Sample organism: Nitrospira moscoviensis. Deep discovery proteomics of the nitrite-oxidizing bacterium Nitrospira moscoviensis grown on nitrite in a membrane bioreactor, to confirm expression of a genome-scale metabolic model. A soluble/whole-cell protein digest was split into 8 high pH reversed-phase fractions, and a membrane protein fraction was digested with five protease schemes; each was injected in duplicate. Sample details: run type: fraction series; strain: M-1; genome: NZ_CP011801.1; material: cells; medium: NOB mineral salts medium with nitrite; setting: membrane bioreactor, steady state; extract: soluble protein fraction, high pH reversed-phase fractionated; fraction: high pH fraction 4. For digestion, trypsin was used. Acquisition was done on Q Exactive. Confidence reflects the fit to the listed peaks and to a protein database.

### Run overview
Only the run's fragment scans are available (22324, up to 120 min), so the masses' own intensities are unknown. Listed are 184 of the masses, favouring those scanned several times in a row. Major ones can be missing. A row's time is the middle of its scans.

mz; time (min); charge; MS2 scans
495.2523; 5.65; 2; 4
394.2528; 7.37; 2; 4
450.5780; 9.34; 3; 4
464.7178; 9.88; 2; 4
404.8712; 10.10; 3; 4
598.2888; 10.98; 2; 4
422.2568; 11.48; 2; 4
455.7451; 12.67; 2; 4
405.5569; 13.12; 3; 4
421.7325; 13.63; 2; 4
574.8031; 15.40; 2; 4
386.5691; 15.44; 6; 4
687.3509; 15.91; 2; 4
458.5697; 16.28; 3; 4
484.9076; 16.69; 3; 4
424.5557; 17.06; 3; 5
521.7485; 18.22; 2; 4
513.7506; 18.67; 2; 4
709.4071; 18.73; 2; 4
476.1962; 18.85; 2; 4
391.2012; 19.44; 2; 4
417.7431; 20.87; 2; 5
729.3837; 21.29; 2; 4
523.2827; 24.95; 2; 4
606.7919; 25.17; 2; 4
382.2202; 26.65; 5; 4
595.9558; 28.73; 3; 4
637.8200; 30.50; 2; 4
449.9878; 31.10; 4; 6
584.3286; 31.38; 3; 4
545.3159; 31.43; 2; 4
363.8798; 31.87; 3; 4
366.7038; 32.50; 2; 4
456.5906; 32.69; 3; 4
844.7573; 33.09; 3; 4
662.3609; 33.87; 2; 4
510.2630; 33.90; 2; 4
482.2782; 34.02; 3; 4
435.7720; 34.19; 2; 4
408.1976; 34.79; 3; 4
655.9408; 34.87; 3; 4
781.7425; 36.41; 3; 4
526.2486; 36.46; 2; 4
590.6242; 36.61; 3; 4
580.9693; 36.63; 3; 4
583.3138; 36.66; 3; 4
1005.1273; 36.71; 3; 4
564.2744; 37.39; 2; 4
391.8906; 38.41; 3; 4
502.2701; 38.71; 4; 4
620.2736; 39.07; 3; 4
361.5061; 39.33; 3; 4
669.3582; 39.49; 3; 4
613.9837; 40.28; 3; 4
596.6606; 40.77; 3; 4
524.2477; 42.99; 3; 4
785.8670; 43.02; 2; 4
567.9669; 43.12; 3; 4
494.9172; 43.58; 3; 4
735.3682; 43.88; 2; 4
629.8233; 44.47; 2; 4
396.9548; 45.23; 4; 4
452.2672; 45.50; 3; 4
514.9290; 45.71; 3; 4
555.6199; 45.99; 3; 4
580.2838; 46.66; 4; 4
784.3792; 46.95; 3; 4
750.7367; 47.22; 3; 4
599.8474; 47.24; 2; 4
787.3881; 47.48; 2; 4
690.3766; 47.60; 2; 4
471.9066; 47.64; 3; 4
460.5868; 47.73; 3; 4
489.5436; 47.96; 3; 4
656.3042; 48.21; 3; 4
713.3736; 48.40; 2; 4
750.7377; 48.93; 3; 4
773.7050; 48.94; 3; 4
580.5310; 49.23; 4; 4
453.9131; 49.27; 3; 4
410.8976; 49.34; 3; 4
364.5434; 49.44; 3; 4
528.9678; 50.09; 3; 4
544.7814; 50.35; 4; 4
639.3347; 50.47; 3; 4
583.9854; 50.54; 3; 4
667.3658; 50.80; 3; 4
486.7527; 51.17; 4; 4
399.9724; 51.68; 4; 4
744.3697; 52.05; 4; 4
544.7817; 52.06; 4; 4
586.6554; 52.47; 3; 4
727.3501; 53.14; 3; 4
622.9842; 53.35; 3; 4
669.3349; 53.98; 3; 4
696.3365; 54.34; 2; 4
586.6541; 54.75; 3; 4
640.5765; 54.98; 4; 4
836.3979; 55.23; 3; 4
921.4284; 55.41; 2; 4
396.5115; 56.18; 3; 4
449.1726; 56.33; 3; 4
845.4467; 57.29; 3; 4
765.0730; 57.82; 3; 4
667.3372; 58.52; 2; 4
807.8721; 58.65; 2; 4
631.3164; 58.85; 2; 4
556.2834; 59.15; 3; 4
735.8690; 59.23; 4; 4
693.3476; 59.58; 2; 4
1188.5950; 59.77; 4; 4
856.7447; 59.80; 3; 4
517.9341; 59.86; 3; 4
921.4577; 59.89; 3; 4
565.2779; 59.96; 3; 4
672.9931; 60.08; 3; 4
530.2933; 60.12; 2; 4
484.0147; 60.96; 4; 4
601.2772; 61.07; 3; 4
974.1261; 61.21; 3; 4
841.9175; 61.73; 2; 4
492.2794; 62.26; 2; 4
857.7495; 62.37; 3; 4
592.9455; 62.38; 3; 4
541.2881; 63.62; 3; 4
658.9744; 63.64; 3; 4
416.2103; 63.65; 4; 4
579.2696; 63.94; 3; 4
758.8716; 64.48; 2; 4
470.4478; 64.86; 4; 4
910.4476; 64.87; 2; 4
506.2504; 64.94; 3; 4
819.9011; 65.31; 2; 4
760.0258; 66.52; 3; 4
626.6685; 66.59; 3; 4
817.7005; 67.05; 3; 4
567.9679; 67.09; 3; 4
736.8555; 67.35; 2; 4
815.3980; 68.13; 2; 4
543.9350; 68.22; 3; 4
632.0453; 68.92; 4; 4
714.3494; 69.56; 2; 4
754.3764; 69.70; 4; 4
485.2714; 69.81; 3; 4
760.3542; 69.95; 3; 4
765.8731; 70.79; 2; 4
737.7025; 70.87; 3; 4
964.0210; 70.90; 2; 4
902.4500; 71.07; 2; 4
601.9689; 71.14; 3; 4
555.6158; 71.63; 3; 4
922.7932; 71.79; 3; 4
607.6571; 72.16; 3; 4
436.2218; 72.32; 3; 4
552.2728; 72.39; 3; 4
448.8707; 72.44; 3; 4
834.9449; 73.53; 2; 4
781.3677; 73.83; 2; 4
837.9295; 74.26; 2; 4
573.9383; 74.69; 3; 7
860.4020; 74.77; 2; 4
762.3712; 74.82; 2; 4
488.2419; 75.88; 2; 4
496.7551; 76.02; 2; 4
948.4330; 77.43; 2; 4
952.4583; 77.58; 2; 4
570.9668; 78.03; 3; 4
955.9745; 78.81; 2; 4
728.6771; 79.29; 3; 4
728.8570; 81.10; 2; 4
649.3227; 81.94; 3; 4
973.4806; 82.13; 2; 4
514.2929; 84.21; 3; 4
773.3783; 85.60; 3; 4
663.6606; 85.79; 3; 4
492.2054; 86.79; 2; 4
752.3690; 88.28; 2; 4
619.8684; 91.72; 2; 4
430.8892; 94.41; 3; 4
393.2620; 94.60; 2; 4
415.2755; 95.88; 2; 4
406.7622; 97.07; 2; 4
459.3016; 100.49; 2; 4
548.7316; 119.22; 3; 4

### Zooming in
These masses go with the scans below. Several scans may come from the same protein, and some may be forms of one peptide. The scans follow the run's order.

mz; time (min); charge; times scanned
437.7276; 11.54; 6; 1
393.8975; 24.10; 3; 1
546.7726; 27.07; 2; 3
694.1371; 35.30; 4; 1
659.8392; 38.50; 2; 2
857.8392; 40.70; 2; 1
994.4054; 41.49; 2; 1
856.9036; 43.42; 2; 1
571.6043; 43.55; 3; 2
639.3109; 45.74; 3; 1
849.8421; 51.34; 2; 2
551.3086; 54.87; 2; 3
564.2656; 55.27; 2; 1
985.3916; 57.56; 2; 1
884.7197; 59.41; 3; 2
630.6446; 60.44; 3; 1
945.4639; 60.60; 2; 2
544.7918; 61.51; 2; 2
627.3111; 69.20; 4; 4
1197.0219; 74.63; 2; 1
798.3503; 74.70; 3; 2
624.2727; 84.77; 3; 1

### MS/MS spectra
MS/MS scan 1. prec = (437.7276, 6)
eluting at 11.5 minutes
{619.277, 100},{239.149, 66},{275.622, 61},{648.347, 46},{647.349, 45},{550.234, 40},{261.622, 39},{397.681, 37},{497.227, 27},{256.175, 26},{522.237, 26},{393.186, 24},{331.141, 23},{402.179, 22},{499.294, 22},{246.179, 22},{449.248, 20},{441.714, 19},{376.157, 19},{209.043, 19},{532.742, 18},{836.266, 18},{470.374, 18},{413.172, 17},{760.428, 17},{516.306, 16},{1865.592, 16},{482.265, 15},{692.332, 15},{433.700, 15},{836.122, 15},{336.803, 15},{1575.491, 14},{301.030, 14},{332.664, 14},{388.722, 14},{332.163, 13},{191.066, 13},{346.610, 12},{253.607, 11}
Annotation: -
Putative peptide: unassigned

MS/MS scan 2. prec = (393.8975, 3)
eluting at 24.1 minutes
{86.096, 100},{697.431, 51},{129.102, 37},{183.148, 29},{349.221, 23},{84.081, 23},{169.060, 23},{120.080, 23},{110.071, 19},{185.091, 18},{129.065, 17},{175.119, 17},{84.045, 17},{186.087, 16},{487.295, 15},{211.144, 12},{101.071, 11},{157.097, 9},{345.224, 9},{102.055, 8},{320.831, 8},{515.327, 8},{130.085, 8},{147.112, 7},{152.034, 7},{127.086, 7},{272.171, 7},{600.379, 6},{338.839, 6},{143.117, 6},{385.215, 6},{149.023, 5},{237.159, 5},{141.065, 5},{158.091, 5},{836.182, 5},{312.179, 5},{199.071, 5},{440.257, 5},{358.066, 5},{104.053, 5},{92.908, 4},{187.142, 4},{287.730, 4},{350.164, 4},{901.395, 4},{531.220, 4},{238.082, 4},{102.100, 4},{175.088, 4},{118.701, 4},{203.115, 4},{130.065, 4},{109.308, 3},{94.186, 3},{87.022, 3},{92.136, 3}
Annotation:
175.12  y1
272.17  y2
487.30  y4
600.38  y5
697.43  y6
349.22  y6^2
186.09  b2
169.06  b2-NH3
158.09  a2
84.05  imm Q-NH3
84.08  imm K-NH3
86.10  imm L/I
101.07  imm Q
Putative peptide: GQSPIPLSKPR (99%)
Protein: Uncharacterized protein (NITMOv2_0687, A0A0K2G840)

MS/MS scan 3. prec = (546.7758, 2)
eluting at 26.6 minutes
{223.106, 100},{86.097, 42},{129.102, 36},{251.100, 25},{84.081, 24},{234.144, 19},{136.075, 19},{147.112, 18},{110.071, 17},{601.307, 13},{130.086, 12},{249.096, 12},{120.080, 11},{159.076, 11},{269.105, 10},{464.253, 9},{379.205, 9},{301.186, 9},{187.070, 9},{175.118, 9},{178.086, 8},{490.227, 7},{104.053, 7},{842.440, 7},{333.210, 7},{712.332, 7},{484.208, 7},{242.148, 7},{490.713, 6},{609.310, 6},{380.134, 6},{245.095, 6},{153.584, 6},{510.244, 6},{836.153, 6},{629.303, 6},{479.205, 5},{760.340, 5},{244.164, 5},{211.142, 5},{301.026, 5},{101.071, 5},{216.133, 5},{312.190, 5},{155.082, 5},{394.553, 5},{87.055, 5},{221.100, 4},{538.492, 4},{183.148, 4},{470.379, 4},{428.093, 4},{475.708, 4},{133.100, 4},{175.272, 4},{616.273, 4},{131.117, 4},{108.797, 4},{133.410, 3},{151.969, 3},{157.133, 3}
Annotation:
147.11  y1
234.14  y2
333.21  y3
464.25  y4
601.31  y5
842.44  y7
251.10  b2
629.30  b5
760.34  b6
129.10  y1-H2O
130.09  y1-NH3
216.13  y2-H2O
712.33  y6-NH3
223.11  a2
242.15  int. LQ
269.11  int. HM
379.21  int. LQH
510.24  int. LQHM
84.08  imm K-NH3
86.10  imm L/I
101.07  imm Q
104.05  imm M
110.07  imm H
136.08  imm Y
Putative peptide: SYLQHMVSK (99%)
Protein: Probable inorganic carbon transporter subunit DabA (dabA, A0A0K2GK39)

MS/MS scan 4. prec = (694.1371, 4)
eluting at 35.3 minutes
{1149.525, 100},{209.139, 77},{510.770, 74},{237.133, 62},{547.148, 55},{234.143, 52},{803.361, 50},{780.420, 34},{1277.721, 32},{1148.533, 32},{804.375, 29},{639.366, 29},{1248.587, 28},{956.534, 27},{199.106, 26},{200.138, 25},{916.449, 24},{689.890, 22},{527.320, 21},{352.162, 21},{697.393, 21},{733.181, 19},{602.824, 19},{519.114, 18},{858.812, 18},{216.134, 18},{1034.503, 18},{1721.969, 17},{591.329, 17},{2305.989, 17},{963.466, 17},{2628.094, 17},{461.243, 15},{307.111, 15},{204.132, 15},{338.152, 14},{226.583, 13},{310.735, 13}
Annotation:
234.14  y2
527.32  y5
1277.72  y12
639.37  y12^2
689.89  y13^2
199.11  b2
780.42  b8
697.39  b14^2
216.13  y2-H2O
Putative peptide: TPAKGEPVKTEAALTPTPRPTTPPVSK isolated at M+2 (60%); other (40%)
Protein: DNA polymerase III subunit gamma/tau (dnaX, A0A0K2G706), if the peptide is right

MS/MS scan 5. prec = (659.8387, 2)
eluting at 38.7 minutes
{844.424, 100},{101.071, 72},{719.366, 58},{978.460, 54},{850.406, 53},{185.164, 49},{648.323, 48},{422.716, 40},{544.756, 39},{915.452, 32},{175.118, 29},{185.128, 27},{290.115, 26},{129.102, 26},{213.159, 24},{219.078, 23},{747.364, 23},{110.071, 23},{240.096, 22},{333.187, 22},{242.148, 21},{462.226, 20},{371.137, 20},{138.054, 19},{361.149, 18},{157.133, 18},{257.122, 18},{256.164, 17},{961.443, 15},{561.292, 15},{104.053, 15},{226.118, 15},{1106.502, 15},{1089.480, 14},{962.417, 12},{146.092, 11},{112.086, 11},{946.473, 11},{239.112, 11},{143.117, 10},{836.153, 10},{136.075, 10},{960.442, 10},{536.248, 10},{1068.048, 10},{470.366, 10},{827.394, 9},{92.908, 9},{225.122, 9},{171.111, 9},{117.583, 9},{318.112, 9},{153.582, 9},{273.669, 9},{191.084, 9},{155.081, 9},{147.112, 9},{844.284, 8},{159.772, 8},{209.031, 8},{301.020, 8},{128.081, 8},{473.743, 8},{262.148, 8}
Annotation:
175.12  y1
262.15  y2
333.19  y3
462.23  y4
561.29  y5
648.32  y6
719.37  y7
850.41  y8
978.46  y9
1106.50  y10
213.16  b2
960.44  y9-H2O
961.44  y9-NH3
1089.48  y10-NH3
544.76  y10-H2O^2
185.16  a2
290.12  int. MAS
101.07  imm Q
104.05  imm M
112.09  imm R-NH3
Putative peptide: VLQQMASVEASR (99%)
Protein: histidine kinase (NITMOv2_4036, A0A0K2GHJ7)

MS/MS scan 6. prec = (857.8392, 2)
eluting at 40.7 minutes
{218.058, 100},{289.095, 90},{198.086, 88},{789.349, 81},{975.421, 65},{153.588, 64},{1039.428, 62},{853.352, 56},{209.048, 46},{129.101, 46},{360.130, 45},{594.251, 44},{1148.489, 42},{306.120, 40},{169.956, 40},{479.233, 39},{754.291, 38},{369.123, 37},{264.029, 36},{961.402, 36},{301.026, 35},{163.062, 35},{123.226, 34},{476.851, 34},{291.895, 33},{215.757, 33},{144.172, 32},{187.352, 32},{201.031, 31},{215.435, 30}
Annotation:
479.23  y4
594.25  y5
754.29  y6
853.35  y7
1039.43  y8
218.06  b2
289.10  b3
961.40  b8
129.10  y1-H2O
789.35  y7-CH4SO
360.13  int. C[Carbamidomethyl]AQ
Putative peptide: GC[Carbamidomethyl]AQC[Carbamidomethyl]VWVC[Carbamidomethyl]DNM[Oxidation]AK (99%)
Protein: 2-oxoglutarate:ferredoxin oxidoreductase, epsilon subunit (forE, A0A0K2G817)

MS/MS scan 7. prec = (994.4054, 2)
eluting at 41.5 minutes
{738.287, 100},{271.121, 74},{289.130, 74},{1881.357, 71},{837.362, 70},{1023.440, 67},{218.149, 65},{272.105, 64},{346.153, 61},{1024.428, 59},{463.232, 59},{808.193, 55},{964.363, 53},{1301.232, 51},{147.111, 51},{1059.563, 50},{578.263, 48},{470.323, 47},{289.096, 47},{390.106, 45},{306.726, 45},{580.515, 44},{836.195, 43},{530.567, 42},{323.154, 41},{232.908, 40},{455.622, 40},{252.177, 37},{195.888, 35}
Annotation:
147.11  y1
218.15  y2
463.23  y4
578.26  y5
738.29  y6
837.36  y7
1023.44  y8
289.13  b2
346.15  b3
964.36  b8
271.12  b2-H2O
272.11  b2-NH3
289.10  int. QC[Carbamidomethyl]
390.11  int. C[Carbamidomethyl]DN
Putative peptide: C[Carbamidomethyl]KGC[Carbamidomethyl]AQC[Carbamidomethyl]VWVC[Carbamidomethyl]DNMAK isolated at M+1 (99%)
Protein: 2-oxoglutarate:ferredoxin oxidoreductase, epsilon subunit (forE, A0A0K2G817)

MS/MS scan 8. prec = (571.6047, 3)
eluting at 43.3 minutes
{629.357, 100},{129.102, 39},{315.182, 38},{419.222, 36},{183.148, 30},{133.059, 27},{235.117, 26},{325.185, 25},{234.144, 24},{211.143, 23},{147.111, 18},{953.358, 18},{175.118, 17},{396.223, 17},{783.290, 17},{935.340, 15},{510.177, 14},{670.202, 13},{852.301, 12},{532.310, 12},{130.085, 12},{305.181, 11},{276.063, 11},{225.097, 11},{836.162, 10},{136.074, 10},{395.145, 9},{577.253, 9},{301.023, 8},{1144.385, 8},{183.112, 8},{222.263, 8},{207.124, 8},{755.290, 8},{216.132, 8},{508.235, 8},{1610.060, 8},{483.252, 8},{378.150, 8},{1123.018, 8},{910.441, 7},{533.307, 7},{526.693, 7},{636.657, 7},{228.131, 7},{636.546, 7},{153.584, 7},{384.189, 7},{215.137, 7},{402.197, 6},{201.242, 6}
Annotation:
147.11  y1
234.14  y2
305.18  y3
419.22  y4
532.31  y5
629.36  y6
315.18  y6^2
276.06  b2
510.18  b4
670.20  b5
783.29  b6
129.10  y1-H2O
130.09  y1-NH3
216.13  y2-H2O
402.20  y4-NH3
852.30  b7-H2O
953.36  b8-H2O
755.29  a6
183.15  int. IP-CO
207.12  int. PH-CO
211.14  int. IP
215.14  int. TI
228.13  int. IN
235.12  int. PH
325.19  int. PIN
395.15  int. C[Carbamidomethyl]PH
396.22  int. PINA
483.25  int. PINAS
508.24  int. PHC[Carbamidomethyl]L
Putative peptide: DC[Carbamidomethyl]PHC[Carbamidomethyl]LSTIPINASK (99%)
Protein: Large-conductance mechanosensitive channel (mscL, A0A0K2G702)

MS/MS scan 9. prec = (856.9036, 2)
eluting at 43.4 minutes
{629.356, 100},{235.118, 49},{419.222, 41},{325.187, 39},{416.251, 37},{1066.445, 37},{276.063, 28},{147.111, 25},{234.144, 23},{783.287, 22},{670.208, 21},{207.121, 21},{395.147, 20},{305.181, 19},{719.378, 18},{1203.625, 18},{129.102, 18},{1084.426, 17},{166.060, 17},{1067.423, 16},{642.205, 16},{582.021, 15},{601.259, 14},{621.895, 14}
Same neutral mass as scan 8, at another charge and at about the same time. Recurring here: scan 8's b2, b5, b6, y1, y2, y3, y4 and y6.
Annotation:
147.11  y1
234.14  y2
305.18  y3
419.22  y4
629.36  y6
1203.63  y11
719.38  y13^2
276.06  b2
670.21  b5
783.29  b6
129.10  y1-H2O
1066.45  b9-H2O
642.21  a5
207.12  int. PH-CO
235.12  int. PH
325.19  int. PIN
395.15  int. C[Carbamidomethyl]PH
Putative peptide: DC[Carbamidomethyl]PHC[Carbamidomethyl]LSTIPINASK (99%)
Protein: Large-conductance mechanosensitive channel (mscL, A0A0K2G702)

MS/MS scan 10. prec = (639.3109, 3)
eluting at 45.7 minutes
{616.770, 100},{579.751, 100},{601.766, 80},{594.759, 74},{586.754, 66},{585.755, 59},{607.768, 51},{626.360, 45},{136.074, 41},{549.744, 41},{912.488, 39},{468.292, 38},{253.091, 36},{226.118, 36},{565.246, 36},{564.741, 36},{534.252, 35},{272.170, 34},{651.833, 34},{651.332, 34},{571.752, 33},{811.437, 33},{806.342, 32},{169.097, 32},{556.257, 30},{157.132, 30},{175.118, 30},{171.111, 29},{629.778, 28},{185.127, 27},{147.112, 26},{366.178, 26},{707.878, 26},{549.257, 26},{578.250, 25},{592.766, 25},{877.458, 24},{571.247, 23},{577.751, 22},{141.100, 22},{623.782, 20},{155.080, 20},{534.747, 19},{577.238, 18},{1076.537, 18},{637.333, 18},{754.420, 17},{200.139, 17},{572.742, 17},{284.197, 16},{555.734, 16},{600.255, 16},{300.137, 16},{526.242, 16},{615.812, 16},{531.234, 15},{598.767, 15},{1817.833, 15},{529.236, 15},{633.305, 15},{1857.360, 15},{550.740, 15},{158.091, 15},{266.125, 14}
Annotation:
175.12  y1
272.17  y2
468.29  y4
626.36  y6
754.42  y7
811.44  y8
912.49  y9
253.09  b2
366.18  b3
529.24  b4
806.34  b6
158.09  y1-NH3
633.31  precursor-H2O^3
136.07  imm Y
Putative peptide: HDIYYNPTTGQSAPVPR (99%)
Protein: YcfA family protein (NITMOv2_2258, A0A0K2GCT3)

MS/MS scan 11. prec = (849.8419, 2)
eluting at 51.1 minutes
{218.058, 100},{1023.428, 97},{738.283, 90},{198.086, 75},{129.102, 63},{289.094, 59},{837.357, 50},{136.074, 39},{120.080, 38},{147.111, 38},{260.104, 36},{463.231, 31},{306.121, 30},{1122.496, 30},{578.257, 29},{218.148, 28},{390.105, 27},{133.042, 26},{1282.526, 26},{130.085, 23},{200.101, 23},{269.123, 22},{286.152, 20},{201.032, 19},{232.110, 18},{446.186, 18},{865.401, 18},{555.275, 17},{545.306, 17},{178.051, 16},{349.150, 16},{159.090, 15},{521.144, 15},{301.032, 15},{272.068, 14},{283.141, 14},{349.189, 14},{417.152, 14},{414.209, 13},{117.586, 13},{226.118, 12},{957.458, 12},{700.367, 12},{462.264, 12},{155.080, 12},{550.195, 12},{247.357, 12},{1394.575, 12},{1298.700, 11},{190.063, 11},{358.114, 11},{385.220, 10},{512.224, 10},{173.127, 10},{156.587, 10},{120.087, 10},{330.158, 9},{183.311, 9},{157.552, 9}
Compared with scan 6, this peptide measures about 15.99 Da lighter. The peaks in common include scan 6's b2 and b3. Moved by the same mass: scan 6's y4 to 463.23, y5 to 578.26, y6 to 738.28, y7 to 837.36, y8 to 1023.43.
Annotation:
147.11  y1
218.15  y2
349.19  y3
463.23  y4
578.26  y5
738.28  y6
837.36  y7
1023.43  y8
512.22  y8^2
1122.50  y9
1282.53  y10
218.06  b2
289.09  b3
417.15  b4
129.10  y1-H2O
130.09  y1-NH3
190.06  a2
200.10  int. AQ
232.11  int. C[Carbamidomethyl]V-CO
260.10  int. C[Carbamidomethyl]V
286.15  int. VW
385.22  int. VWV
390.11  int. C[Carbamidomethyl]DN
446.19  int. C[Carbamidomethyl]VW
521.14  int. C[Carbamidomethyl]DNM
133.04  imm C(cam)
159.09  imm W
Putative peptide: GC[Carbamidomethyl]AQC[Carbamidomethyl]VWVC[Carbamidomethyl]DNMAK (99%)
Protein: 2-oxoglutarate:ferredoxin oxidoreductase, epsilon subunit (forE, A0A0K2G817)

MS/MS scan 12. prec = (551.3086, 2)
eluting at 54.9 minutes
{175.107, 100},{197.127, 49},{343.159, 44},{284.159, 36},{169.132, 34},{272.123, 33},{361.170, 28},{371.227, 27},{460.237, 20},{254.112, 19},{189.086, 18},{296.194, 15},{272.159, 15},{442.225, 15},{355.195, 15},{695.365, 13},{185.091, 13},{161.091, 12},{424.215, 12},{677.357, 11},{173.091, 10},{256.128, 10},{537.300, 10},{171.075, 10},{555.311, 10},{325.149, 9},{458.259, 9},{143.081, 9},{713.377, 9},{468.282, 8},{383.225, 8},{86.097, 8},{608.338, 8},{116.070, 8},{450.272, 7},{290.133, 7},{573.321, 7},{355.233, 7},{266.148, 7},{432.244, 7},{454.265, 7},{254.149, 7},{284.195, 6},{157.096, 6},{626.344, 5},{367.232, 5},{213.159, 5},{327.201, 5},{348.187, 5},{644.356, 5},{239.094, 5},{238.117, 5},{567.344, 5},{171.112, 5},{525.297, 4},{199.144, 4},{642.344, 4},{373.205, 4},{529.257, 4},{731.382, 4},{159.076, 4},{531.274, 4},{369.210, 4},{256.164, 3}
Annotation:
175.11  y2
371.23  y4
458.26  y5
189.09  b2
290.13  b3
361.17  b4
460.24  b5
573.32  b6
644.36  b7
731.38  b8
157.10  y2-H2O
256.16  y3-H2O
171.08  b2-H2O
272.12  b3-H2O
343.16  b4-H2O
442.23  b5-H2O
555.31  b6-H2O
626.34  b7-H2O
713.38  b8-H2O
161.09  a2
432.24  a5
159.08  int. AS
169.13  int. PV-CO
171.11  int. AV
173.09  int. TA
185.09  int. SP
197.13  int. PV
199.14  int. VV
213.16  int. VL
238.12  int. ASP-H2O
254.15  int. TAV-H2O
256.13  int. ASP
266.15  int. SPV-H2O
272.16  int. TAV
284.16  int. SPV
284.20  int. AVL
296.19  int. PVV
355.20  int. ASPV
355.23  int. AVLA
369.21  int. LASP
373.21  int. TTAV
383.23  int. SPVV
86.10  imm L/I
Putative peptide: STTAVLASPVVG (99%)
Protein: 2-oxoglutarate:ferredoxin oxidoreductase, epsilon subunit (forE, A0A0K2G817)

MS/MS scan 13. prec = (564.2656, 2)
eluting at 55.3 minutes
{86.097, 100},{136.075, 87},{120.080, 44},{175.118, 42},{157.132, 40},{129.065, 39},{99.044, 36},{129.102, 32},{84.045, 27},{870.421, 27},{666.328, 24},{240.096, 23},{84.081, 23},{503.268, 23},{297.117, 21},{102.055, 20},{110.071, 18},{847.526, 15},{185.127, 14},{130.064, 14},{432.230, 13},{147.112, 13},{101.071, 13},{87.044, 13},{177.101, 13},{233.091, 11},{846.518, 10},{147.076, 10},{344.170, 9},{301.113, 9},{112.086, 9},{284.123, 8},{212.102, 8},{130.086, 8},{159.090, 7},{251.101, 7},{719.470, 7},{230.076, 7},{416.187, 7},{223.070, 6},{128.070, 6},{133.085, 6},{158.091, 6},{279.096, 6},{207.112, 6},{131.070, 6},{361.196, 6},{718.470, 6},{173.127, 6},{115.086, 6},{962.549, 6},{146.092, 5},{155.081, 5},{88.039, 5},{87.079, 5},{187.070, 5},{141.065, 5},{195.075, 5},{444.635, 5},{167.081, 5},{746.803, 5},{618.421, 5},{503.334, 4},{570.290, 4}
Annotation:
175.12  y1
361.20  y2
432.23  y3
503.27  y4
666.33  y5
870.42  y7
158.09  y1-NH3
344.17  y2-NH3
240.10  b2-H2O
297.12  b3-H2O
102.06  a1
84.05  imm E-H2O
101.07  imm Q
112.09  imm R-NH3
120.08  imm F
136.08  imm Y
159.09  imm W
Putative peptide: EQGFYAAWR (99%)
Protein: Probable inorganic carbon transporter subunit DabA (dabA, A0A0K2GK39)

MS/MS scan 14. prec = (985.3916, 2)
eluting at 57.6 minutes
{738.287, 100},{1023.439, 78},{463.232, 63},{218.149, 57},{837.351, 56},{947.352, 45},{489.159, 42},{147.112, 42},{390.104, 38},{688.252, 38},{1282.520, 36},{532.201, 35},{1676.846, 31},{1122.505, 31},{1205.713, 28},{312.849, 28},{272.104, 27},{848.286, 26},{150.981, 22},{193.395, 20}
Against scan 11, the neutral mass is about 271.10 Da heavier. The peaks in common include that scan's y1, y2, y4, y6, y7, y8, y9 and y10. Moved by the same mass: that scan's b2 to 489.16 (b4 here), b4 to 688.25 (b6 here).
Annotation:
147.11  y1
218.15  y2
463.23  y4
738.29  y6
837.35  y7
1023.44  y8
1122.51  y9
1282.52  y10
272.10  b2
489.16  b4
688.25  b6
848.29  b7
947.35  b8
390.10  int. C[Carbamidomethyl]DN
Putative peptide: C[Pyro-carbamidomethyl]KGC[Carbamidomethyl]AQC[Carbamidomethyl]VWVC[Carbamidomethyl]DNMAK (75%); other (25%)
Protein: 2-oxoglutarate:ferredoxin oxidoreductase, epsilon subunit (forE, A0A0K2G817), if the peptide is right

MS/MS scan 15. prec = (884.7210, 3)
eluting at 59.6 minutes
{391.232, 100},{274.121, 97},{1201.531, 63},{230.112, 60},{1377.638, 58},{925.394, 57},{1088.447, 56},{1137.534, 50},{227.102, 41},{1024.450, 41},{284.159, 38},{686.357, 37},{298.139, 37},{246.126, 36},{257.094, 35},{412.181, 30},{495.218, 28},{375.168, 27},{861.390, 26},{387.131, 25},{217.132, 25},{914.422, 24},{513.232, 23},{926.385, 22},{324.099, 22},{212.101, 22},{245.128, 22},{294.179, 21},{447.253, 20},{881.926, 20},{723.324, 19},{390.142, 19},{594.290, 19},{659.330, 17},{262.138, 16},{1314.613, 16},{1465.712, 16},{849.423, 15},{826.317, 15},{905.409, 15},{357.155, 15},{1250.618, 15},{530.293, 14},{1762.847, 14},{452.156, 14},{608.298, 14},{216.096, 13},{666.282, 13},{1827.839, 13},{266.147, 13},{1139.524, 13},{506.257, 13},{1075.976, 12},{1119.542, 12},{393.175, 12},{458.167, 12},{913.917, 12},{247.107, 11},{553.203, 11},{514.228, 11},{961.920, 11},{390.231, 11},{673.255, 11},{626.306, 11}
Annotation:
262.14  y2
390.23  y3
447.25  y4
594.29  y5
723.32  y6
925.39  y8
1088.45  y9
1201.53  y10
1314.61  y11
913.92  y16^2
274.12  b2
375.17  b3
666.28  b5
826.32  b6
530.29  y5-CH4SO
659.33  y6-CH4SO
861.39  y8-CH4SO
1024.45  y9-CH4SO
1137.53  y10-CH4SO
1250.62  y11-CH4SO
1465.71  y13-CH4SO
1762.85  y16-CH4SO
881.93  y16-CH4SO^2
905.41  y16-NH3^2
357.16  b3-H2O
246.13  a2
298.14  int. PEA
387.13  int. C[Carbamidomethyl]PE
390.14  int. C[Carbamidomethyl]TQ
393.18  int. TQY
412.18  int. PEAN
452.16  int. QYC[Carbamidomethyl]
458.17  int. C[Carbamidomethyl]PEA
553.20  int. C[Carbamidomethyl]TQY
626.31  int. PEANTI
914.42  y16^2 M+1
Putative peptide: LC[Carbamidomethyl]TQYC[Carbamidomethyl]PEANTILYSDEM[Oxidation]GKDK (99%)
Protein: 2-oxoglutarate:ferredoxin oxidoreductase, epsilon subunit (forE, A0A0K2G817)

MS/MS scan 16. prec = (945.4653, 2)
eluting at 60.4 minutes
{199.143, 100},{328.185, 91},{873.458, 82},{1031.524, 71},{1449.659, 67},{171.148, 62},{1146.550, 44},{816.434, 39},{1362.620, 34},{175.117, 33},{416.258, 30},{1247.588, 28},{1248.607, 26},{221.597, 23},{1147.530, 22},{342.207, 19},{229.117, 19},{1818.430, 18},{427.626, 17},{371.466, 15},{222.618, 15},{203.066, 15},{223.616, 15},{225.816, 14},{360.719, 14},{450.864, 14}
Annotation:
175.12  y1
416.26  y3
816.43  y7
873.46  y8
1031.52  y10
1146.55  y11
1247.59  y12
1362.62  y13
1449.66  y14
199.14  b2
328.19  b3
171.15  a2
203.07  int. SD
229.12  int. VE
Putative peptide: VVELSDTDSAGPTMAQIR (99%)
Protein: DNA polymerase III subunit gamma/tau (dnaX, A0A0K2G706)

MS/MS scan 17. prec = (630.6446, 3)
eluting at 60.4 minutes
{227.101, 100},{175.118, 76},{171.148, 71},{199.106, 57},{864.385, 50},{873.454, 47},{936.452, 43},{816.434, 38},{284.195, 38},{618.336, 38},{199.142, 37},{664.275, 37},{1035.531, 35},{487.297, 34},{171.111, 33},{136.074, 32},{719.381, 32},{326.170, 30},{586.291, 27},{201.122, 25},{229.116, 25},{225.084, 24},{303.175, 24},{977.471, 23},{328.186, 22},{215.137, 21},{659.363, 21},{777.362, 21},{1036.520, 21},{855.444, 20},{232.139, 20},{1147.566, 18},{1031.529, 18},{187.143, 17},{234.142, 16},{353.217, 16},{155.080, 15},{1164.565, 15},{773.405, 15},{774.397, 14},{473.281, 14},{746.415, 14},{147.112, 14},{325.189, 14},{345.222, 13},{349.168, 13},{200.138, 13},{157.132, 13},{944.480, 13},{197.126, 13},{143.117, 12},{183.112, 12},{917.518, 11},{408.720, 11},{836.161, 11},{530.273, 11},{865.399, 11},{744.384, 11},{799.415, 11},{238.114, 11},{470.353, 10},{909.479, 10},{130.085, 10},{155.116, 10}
Same neutral mass as scan 16, at another charge and at about the same time. Shared peaks include that scan's b2, b3, y1, y7, y8 and y10.
Annotation:
175.12  y1
487.30  y4
618.34  y5
719.38  y6
816.43  y7
408.72  y7^2
873.45  y8
944.48  y9
1031.53  y10
199.14  b2
328.19  b3
744.38  b7
799.42  y7-NH3
855.44  y8-H2O
171.15  a2
Putative peptide: VVELSDTDSAGPTMAQIR (99%)
Protein: DNA polymerase III subunit gamma/tau (dnaX, A0A0K2G706)

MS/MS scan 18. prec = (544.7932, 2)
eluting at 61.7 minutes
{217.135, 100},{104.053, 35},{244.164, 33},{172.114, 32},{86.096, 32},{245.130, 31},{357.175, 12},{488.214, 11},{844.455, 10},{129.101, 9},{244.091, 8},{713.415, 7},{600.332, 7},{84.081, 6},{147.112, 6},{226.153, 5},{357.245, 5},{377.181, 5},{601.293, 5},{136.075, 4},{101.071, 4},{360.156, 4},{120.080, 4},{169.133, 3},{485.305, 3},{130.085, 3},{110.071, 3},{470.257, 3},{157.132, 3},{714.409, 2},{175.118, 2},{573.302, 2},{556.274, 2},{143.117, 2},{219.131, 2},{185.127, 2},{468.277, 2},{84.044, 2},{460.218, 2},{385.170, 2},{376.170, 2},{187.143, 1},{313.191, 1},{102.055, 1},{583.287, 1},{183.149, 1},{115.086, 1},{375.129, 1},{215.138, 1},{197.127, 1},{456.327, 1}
Annotation:
147.11  y1
244.16  y2
357.25  y3
485.31  y4
600.33  y5
713.42  y6
844.46  y7
245.13  b2
376.17  b3
129.10  y1-H2O
130.09  y1-NH3
226.15  y2-H2O
468.28  y4-NH3
217.14  a2
244.09  int. DQ
357.18  int. IDQ
360.16  int. MID
470.26  int. IDQL
488.21  int. MIDQ
84.04  imm Q-NH3
84.08  imm K-NH3
86.10  imm L/I
101.07  imm Q
104.05  imm M
Putative peptide: MIMIDQLPK (99%)
Protein: 2-oxoglutarate:ferredoxin oxidoreductase, epsilon subunit (forE, A0A0K2G817)

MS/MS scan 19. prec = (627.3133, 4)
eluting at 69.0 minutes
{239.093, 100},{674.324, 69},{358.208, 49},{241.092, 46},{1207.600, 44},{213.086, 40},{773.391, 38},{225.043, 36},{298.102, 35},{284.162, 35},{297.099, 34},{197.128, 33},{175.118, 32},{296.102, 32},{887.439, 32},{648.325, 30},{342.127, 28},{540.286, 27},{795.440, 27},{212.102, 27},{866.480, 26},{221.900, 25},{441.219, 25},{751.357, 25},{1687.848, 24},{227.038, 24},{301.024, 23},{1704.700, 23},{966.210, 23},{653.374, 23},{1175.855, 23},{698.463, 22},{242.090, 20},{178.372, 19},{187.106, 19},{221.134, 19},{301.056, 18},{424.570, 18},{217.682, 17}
Annotation:
175.12  y1
441.22  y3
540.29  y4
653.37  y5
795.44  y7
866.48  y8
1207.60  y11
674.32  b6
773.39  b7
887.44  b8
284.16  int. PVS
342.13  int. PDE
Putative peptide: ASRFPDVNEPVSPDEAAALVHER (90%)
Protein: Probable inorganic carbon transporter subunit DabA (dabA, A0A0K2GK39)

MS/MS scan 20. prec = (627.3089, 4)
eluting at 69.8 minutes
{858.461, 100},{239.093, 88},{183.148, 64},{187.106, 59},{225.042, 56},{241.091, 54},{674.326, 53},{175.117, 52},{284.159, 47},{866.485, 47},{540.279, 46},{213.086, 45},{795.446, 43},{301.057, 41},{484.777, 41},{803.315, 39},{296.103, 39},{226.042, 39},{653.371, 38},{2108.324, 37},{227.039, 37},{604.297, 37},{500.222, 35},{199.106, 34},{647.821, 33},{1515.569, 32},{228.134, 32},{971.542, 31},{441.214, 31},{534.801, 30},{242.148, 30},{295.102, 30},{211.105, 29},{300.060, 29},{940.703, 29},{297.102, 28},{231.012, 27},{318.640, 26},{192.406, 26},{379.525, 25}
Same precursor as scan 19. Recurring here: that scan's b6, y1, y3, y4, y5, y7 and y8.
Annotation:
175.12  y1
441.21  y3
540.28  y4
653.37  y5
795.45  y7
866.49  y8
604.30  y11^2
647.82  y12^2
674.33  b6
500.22  b9-NH3^2
284.16  int. PVS
Putative peptide: ASRFPDVNEPVSPDEAAALVHER (90%)
Protein: Probable inorganic carbon transporter subunit DabA (dabA, A0A0K2GK39)

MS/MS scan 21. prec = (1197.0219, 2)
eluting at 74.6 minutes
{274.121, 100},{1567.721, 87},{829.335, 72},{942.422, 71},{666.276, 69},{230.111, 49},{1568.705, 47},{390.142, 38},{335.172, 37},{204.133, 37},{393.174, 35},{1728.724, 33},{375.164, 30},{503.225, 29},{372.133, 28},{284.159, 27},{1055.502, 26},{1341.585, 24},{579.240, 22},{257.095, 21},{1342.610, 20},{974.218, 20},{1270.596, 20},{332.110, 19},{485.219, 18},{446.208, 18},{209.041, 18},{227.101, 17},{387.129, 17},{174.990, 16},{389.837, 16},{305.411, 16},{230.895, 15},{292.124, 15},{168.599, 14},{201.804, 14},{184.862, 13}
Against scan 15, this peptide measures about 259.11 Da lighter. The peaks in common include scan 15's b2 and b3. Shifted by that mass: that scan's y5 to 335.17 (y3 here), y8 to 666.28 (y6 here), y9 to 829.34 (y7 here), y10 to 942.42 (y8 here), y11 to 1055.50 (y9 here).
Annotation:
204.13  y2
335.17  y3
579.24  y5
666.28  y6
829.34  y7
942.42  y8
1055.50  y9
1270.60  y11
1567.72  y14
274.12  b2
375.16  b3
503.23  b4
446.21  y4-H2O
485.22  b4-H2O
227.10  int. PE
230.11  int. TQ
372.13  int. C[Carbamidomethyl]TQ-H2O
387.13  int. C[Carbamidomethyl]PE
390.14  int. C[Carbamidomethyl]TQ
393.17  int. TQY
Putative peptide: LC[Carbamidomethyl]TQYC[Carbamidomethyl]PEANTILYSDEMGK (99%)
Protein: 2-oxoglutarate:ferredoxin oxidoreductase, epsilon subunit (forE, A0A0K2G817)

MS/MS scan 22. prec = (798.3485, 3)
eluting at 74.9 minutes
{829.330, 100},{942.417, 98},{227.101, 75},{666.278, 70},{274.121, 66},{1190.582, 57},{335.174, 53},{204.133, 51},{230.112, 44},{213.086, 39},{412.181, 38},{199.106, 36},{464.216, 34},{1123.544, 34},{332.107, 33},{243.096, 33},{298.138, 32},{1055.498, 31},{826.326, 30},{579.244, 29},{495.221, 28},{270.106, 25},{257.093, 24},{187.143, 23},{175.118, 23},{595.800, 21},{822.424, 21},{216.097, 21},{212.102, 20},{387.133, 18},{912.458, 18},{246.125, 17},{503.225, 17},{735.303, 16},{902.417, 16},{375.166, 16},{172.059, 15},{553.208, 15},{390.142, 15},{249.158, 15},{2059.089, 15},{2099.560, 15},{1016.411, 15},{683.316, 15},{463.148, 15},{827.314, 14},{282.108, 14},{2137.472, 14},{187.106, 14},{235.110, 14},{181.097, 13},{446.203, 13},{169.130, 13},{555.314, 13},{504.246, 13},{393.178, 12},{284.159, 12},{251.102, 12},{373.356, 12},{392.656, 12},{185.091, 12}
Same neutral mass as scan 21, at another charge and at about the same time. Shared peaks include that scan's b4, y2, y3, y5, y6, y7, y8 and y9.
Annotation:
204.13  y2
335.17  y3
464.22  y4
579.24  y5
666.28  y6
829.33  y7
942.42  y8
1055.50  y9
274.12  b2
375.17  b3
503.23  b4
826.33  b6
187.11  y2-NH3
446.20  y4-H2O
246.13  a2
298.14  int. PEA
332.11  int. SDE
387.13  int. C[Carbamidomethyl]PE
390.14  int. C[Carbamidomethyl]TQ
393.18  int. TQY
412.18  int. PEAN
463.15  int. SDEM
553.21  int. C[Carbamidomethyl]TQY
Putative peptide: LC[Carbamidomethyl]TQYC[Carbamidomethyl]PEANTILYSDEMGK (99%)
Protein: 2-oxoglutarate:ferredoxin oxidoreductase, epsilon subunit (forE, A0A0K2G817)

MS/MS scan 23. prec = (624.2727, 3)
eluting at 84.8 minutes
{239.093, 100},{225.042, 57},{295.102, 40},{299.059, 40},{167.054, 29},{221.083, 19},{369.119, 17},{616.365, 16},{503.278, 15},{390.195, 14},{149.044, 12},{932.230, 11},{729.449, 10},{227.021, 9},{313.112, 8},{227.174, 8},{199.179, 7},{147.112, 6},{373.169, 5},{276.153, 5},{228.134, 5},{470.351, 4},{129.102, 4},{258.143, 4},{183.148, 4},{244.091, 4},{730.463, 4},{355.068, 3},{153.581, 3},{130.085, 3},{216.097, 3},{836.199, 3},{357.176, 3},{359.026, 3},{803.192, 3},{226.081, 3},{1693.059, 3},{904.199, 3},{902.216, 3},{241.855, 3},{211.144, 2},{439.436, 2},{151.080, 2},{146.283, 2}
Annotation: -
Putative peptide: no peptide assigned

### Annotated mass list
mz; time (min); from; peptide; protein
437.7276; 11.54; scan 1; no label; -
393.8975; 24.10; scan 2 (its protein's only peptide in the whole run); GQSPIPLSKPR; Uncharacterized protein (A0A0K2G840) (rests on one peptide)
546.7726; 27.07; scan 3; SYLQHMVSK; dabA
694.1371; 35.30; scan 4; TPAKGEPVKTEAALTPTPRPTTPPVSK isolated at M+2 (uncertain); dnaX, if the peptide is right
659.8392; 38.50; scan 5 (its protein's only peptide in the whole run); VLQQMASVEASR; histidine kinase (A0A0K2GHJ7) (rests on one peptide)
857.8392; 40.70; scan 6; GC[Carbamidomethyl]AQC[Carbamidomethyl]VWVC[Carbamidomethyl]DNM[Oxidation]AK; forE
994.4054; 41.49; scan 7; C[Carbamidomethyl]KGC[Carbamidomethyl]AQC[Carbamidomethyl]VWVC[Carbamidomethyl]DNMAK isolated at M+1; forE
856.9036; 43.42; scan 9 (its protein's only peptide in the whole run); DC[Carbamidomethyl]PHC[Carbamidomethyl]LSTIPINASK; mscL (rests on one peptide)
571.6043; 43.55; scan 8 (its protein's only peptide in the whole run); DC[Carbamidomethyl]PHC[Carbamidomethyl]LSTIPINASK; mscL (rests on one peptide)
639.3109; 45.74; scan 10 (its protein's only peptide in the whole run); HDIYYNPTTGQSAPVPR; YcfA family protein (A0A0K2GCT3) (rests on one peptide)
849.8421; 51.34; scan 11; GC[Carbamidomethyl]AQC[Carbamidomethyl]VWVC[Carbamidomethyl]DNMAK; forE
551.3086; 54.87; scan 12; STTAVLASPVVG; forE
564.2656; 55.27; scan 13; EQGFYAAWR; dabA
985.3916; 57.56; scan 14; C[Pyro-carbamidomethyl]KGC[Carbamidomethyl]AQC[Carbamidomethyl]VWVC[Carbamidomethyl]DNMAK (uncertain); forE, if the peptide is right
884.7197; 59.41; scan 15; LC[Carbamidomethyl]TQYC[Carbamidomethyl]PEANTILYSDEM[Oxidation]GKDK; forE
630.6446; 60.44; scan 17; VVELSDTDSAGPTMAQIR; dnaX
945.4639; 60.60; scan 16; VVELSDTDSAGPTMAQIR; dnaX
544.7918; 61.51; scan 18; MIMIDQLPK; forE
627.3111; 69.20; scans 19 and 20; ASRFPDVNEPVSPDEAAALVHER; dabA
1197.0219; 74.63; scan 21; LC[Carbamidomethyl]TQYC[Carbamidomethyl]PEANTILYSDEMGK; forE
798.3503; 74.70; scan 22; LC[Carbamidomethyl]TQYC[Carbamidomethyl]PEANTILYSDEMGK; forE
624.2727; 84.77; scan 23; no label; -

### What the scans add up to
- Scans 3, 13, 19 and 20: 3 peptides of Probable inorganic carbon transporter subunit DabA (dabA, A0A0K2GK39). These scans cover residues 220-228, 553-561 and 868-890 of its 1079 residues.
- Scans 6, 7, 11, 12, 15, 18, 21 and 22: 6 peptides of 2-oxoglutarate:ferredoxin oxidoreductase, epsilon subunit (forE, A0A0K2G817). These scans cover residues 19-40, 54-69, 75-83 and 96-107 of its 107 residues. Scan 14 may belong here too.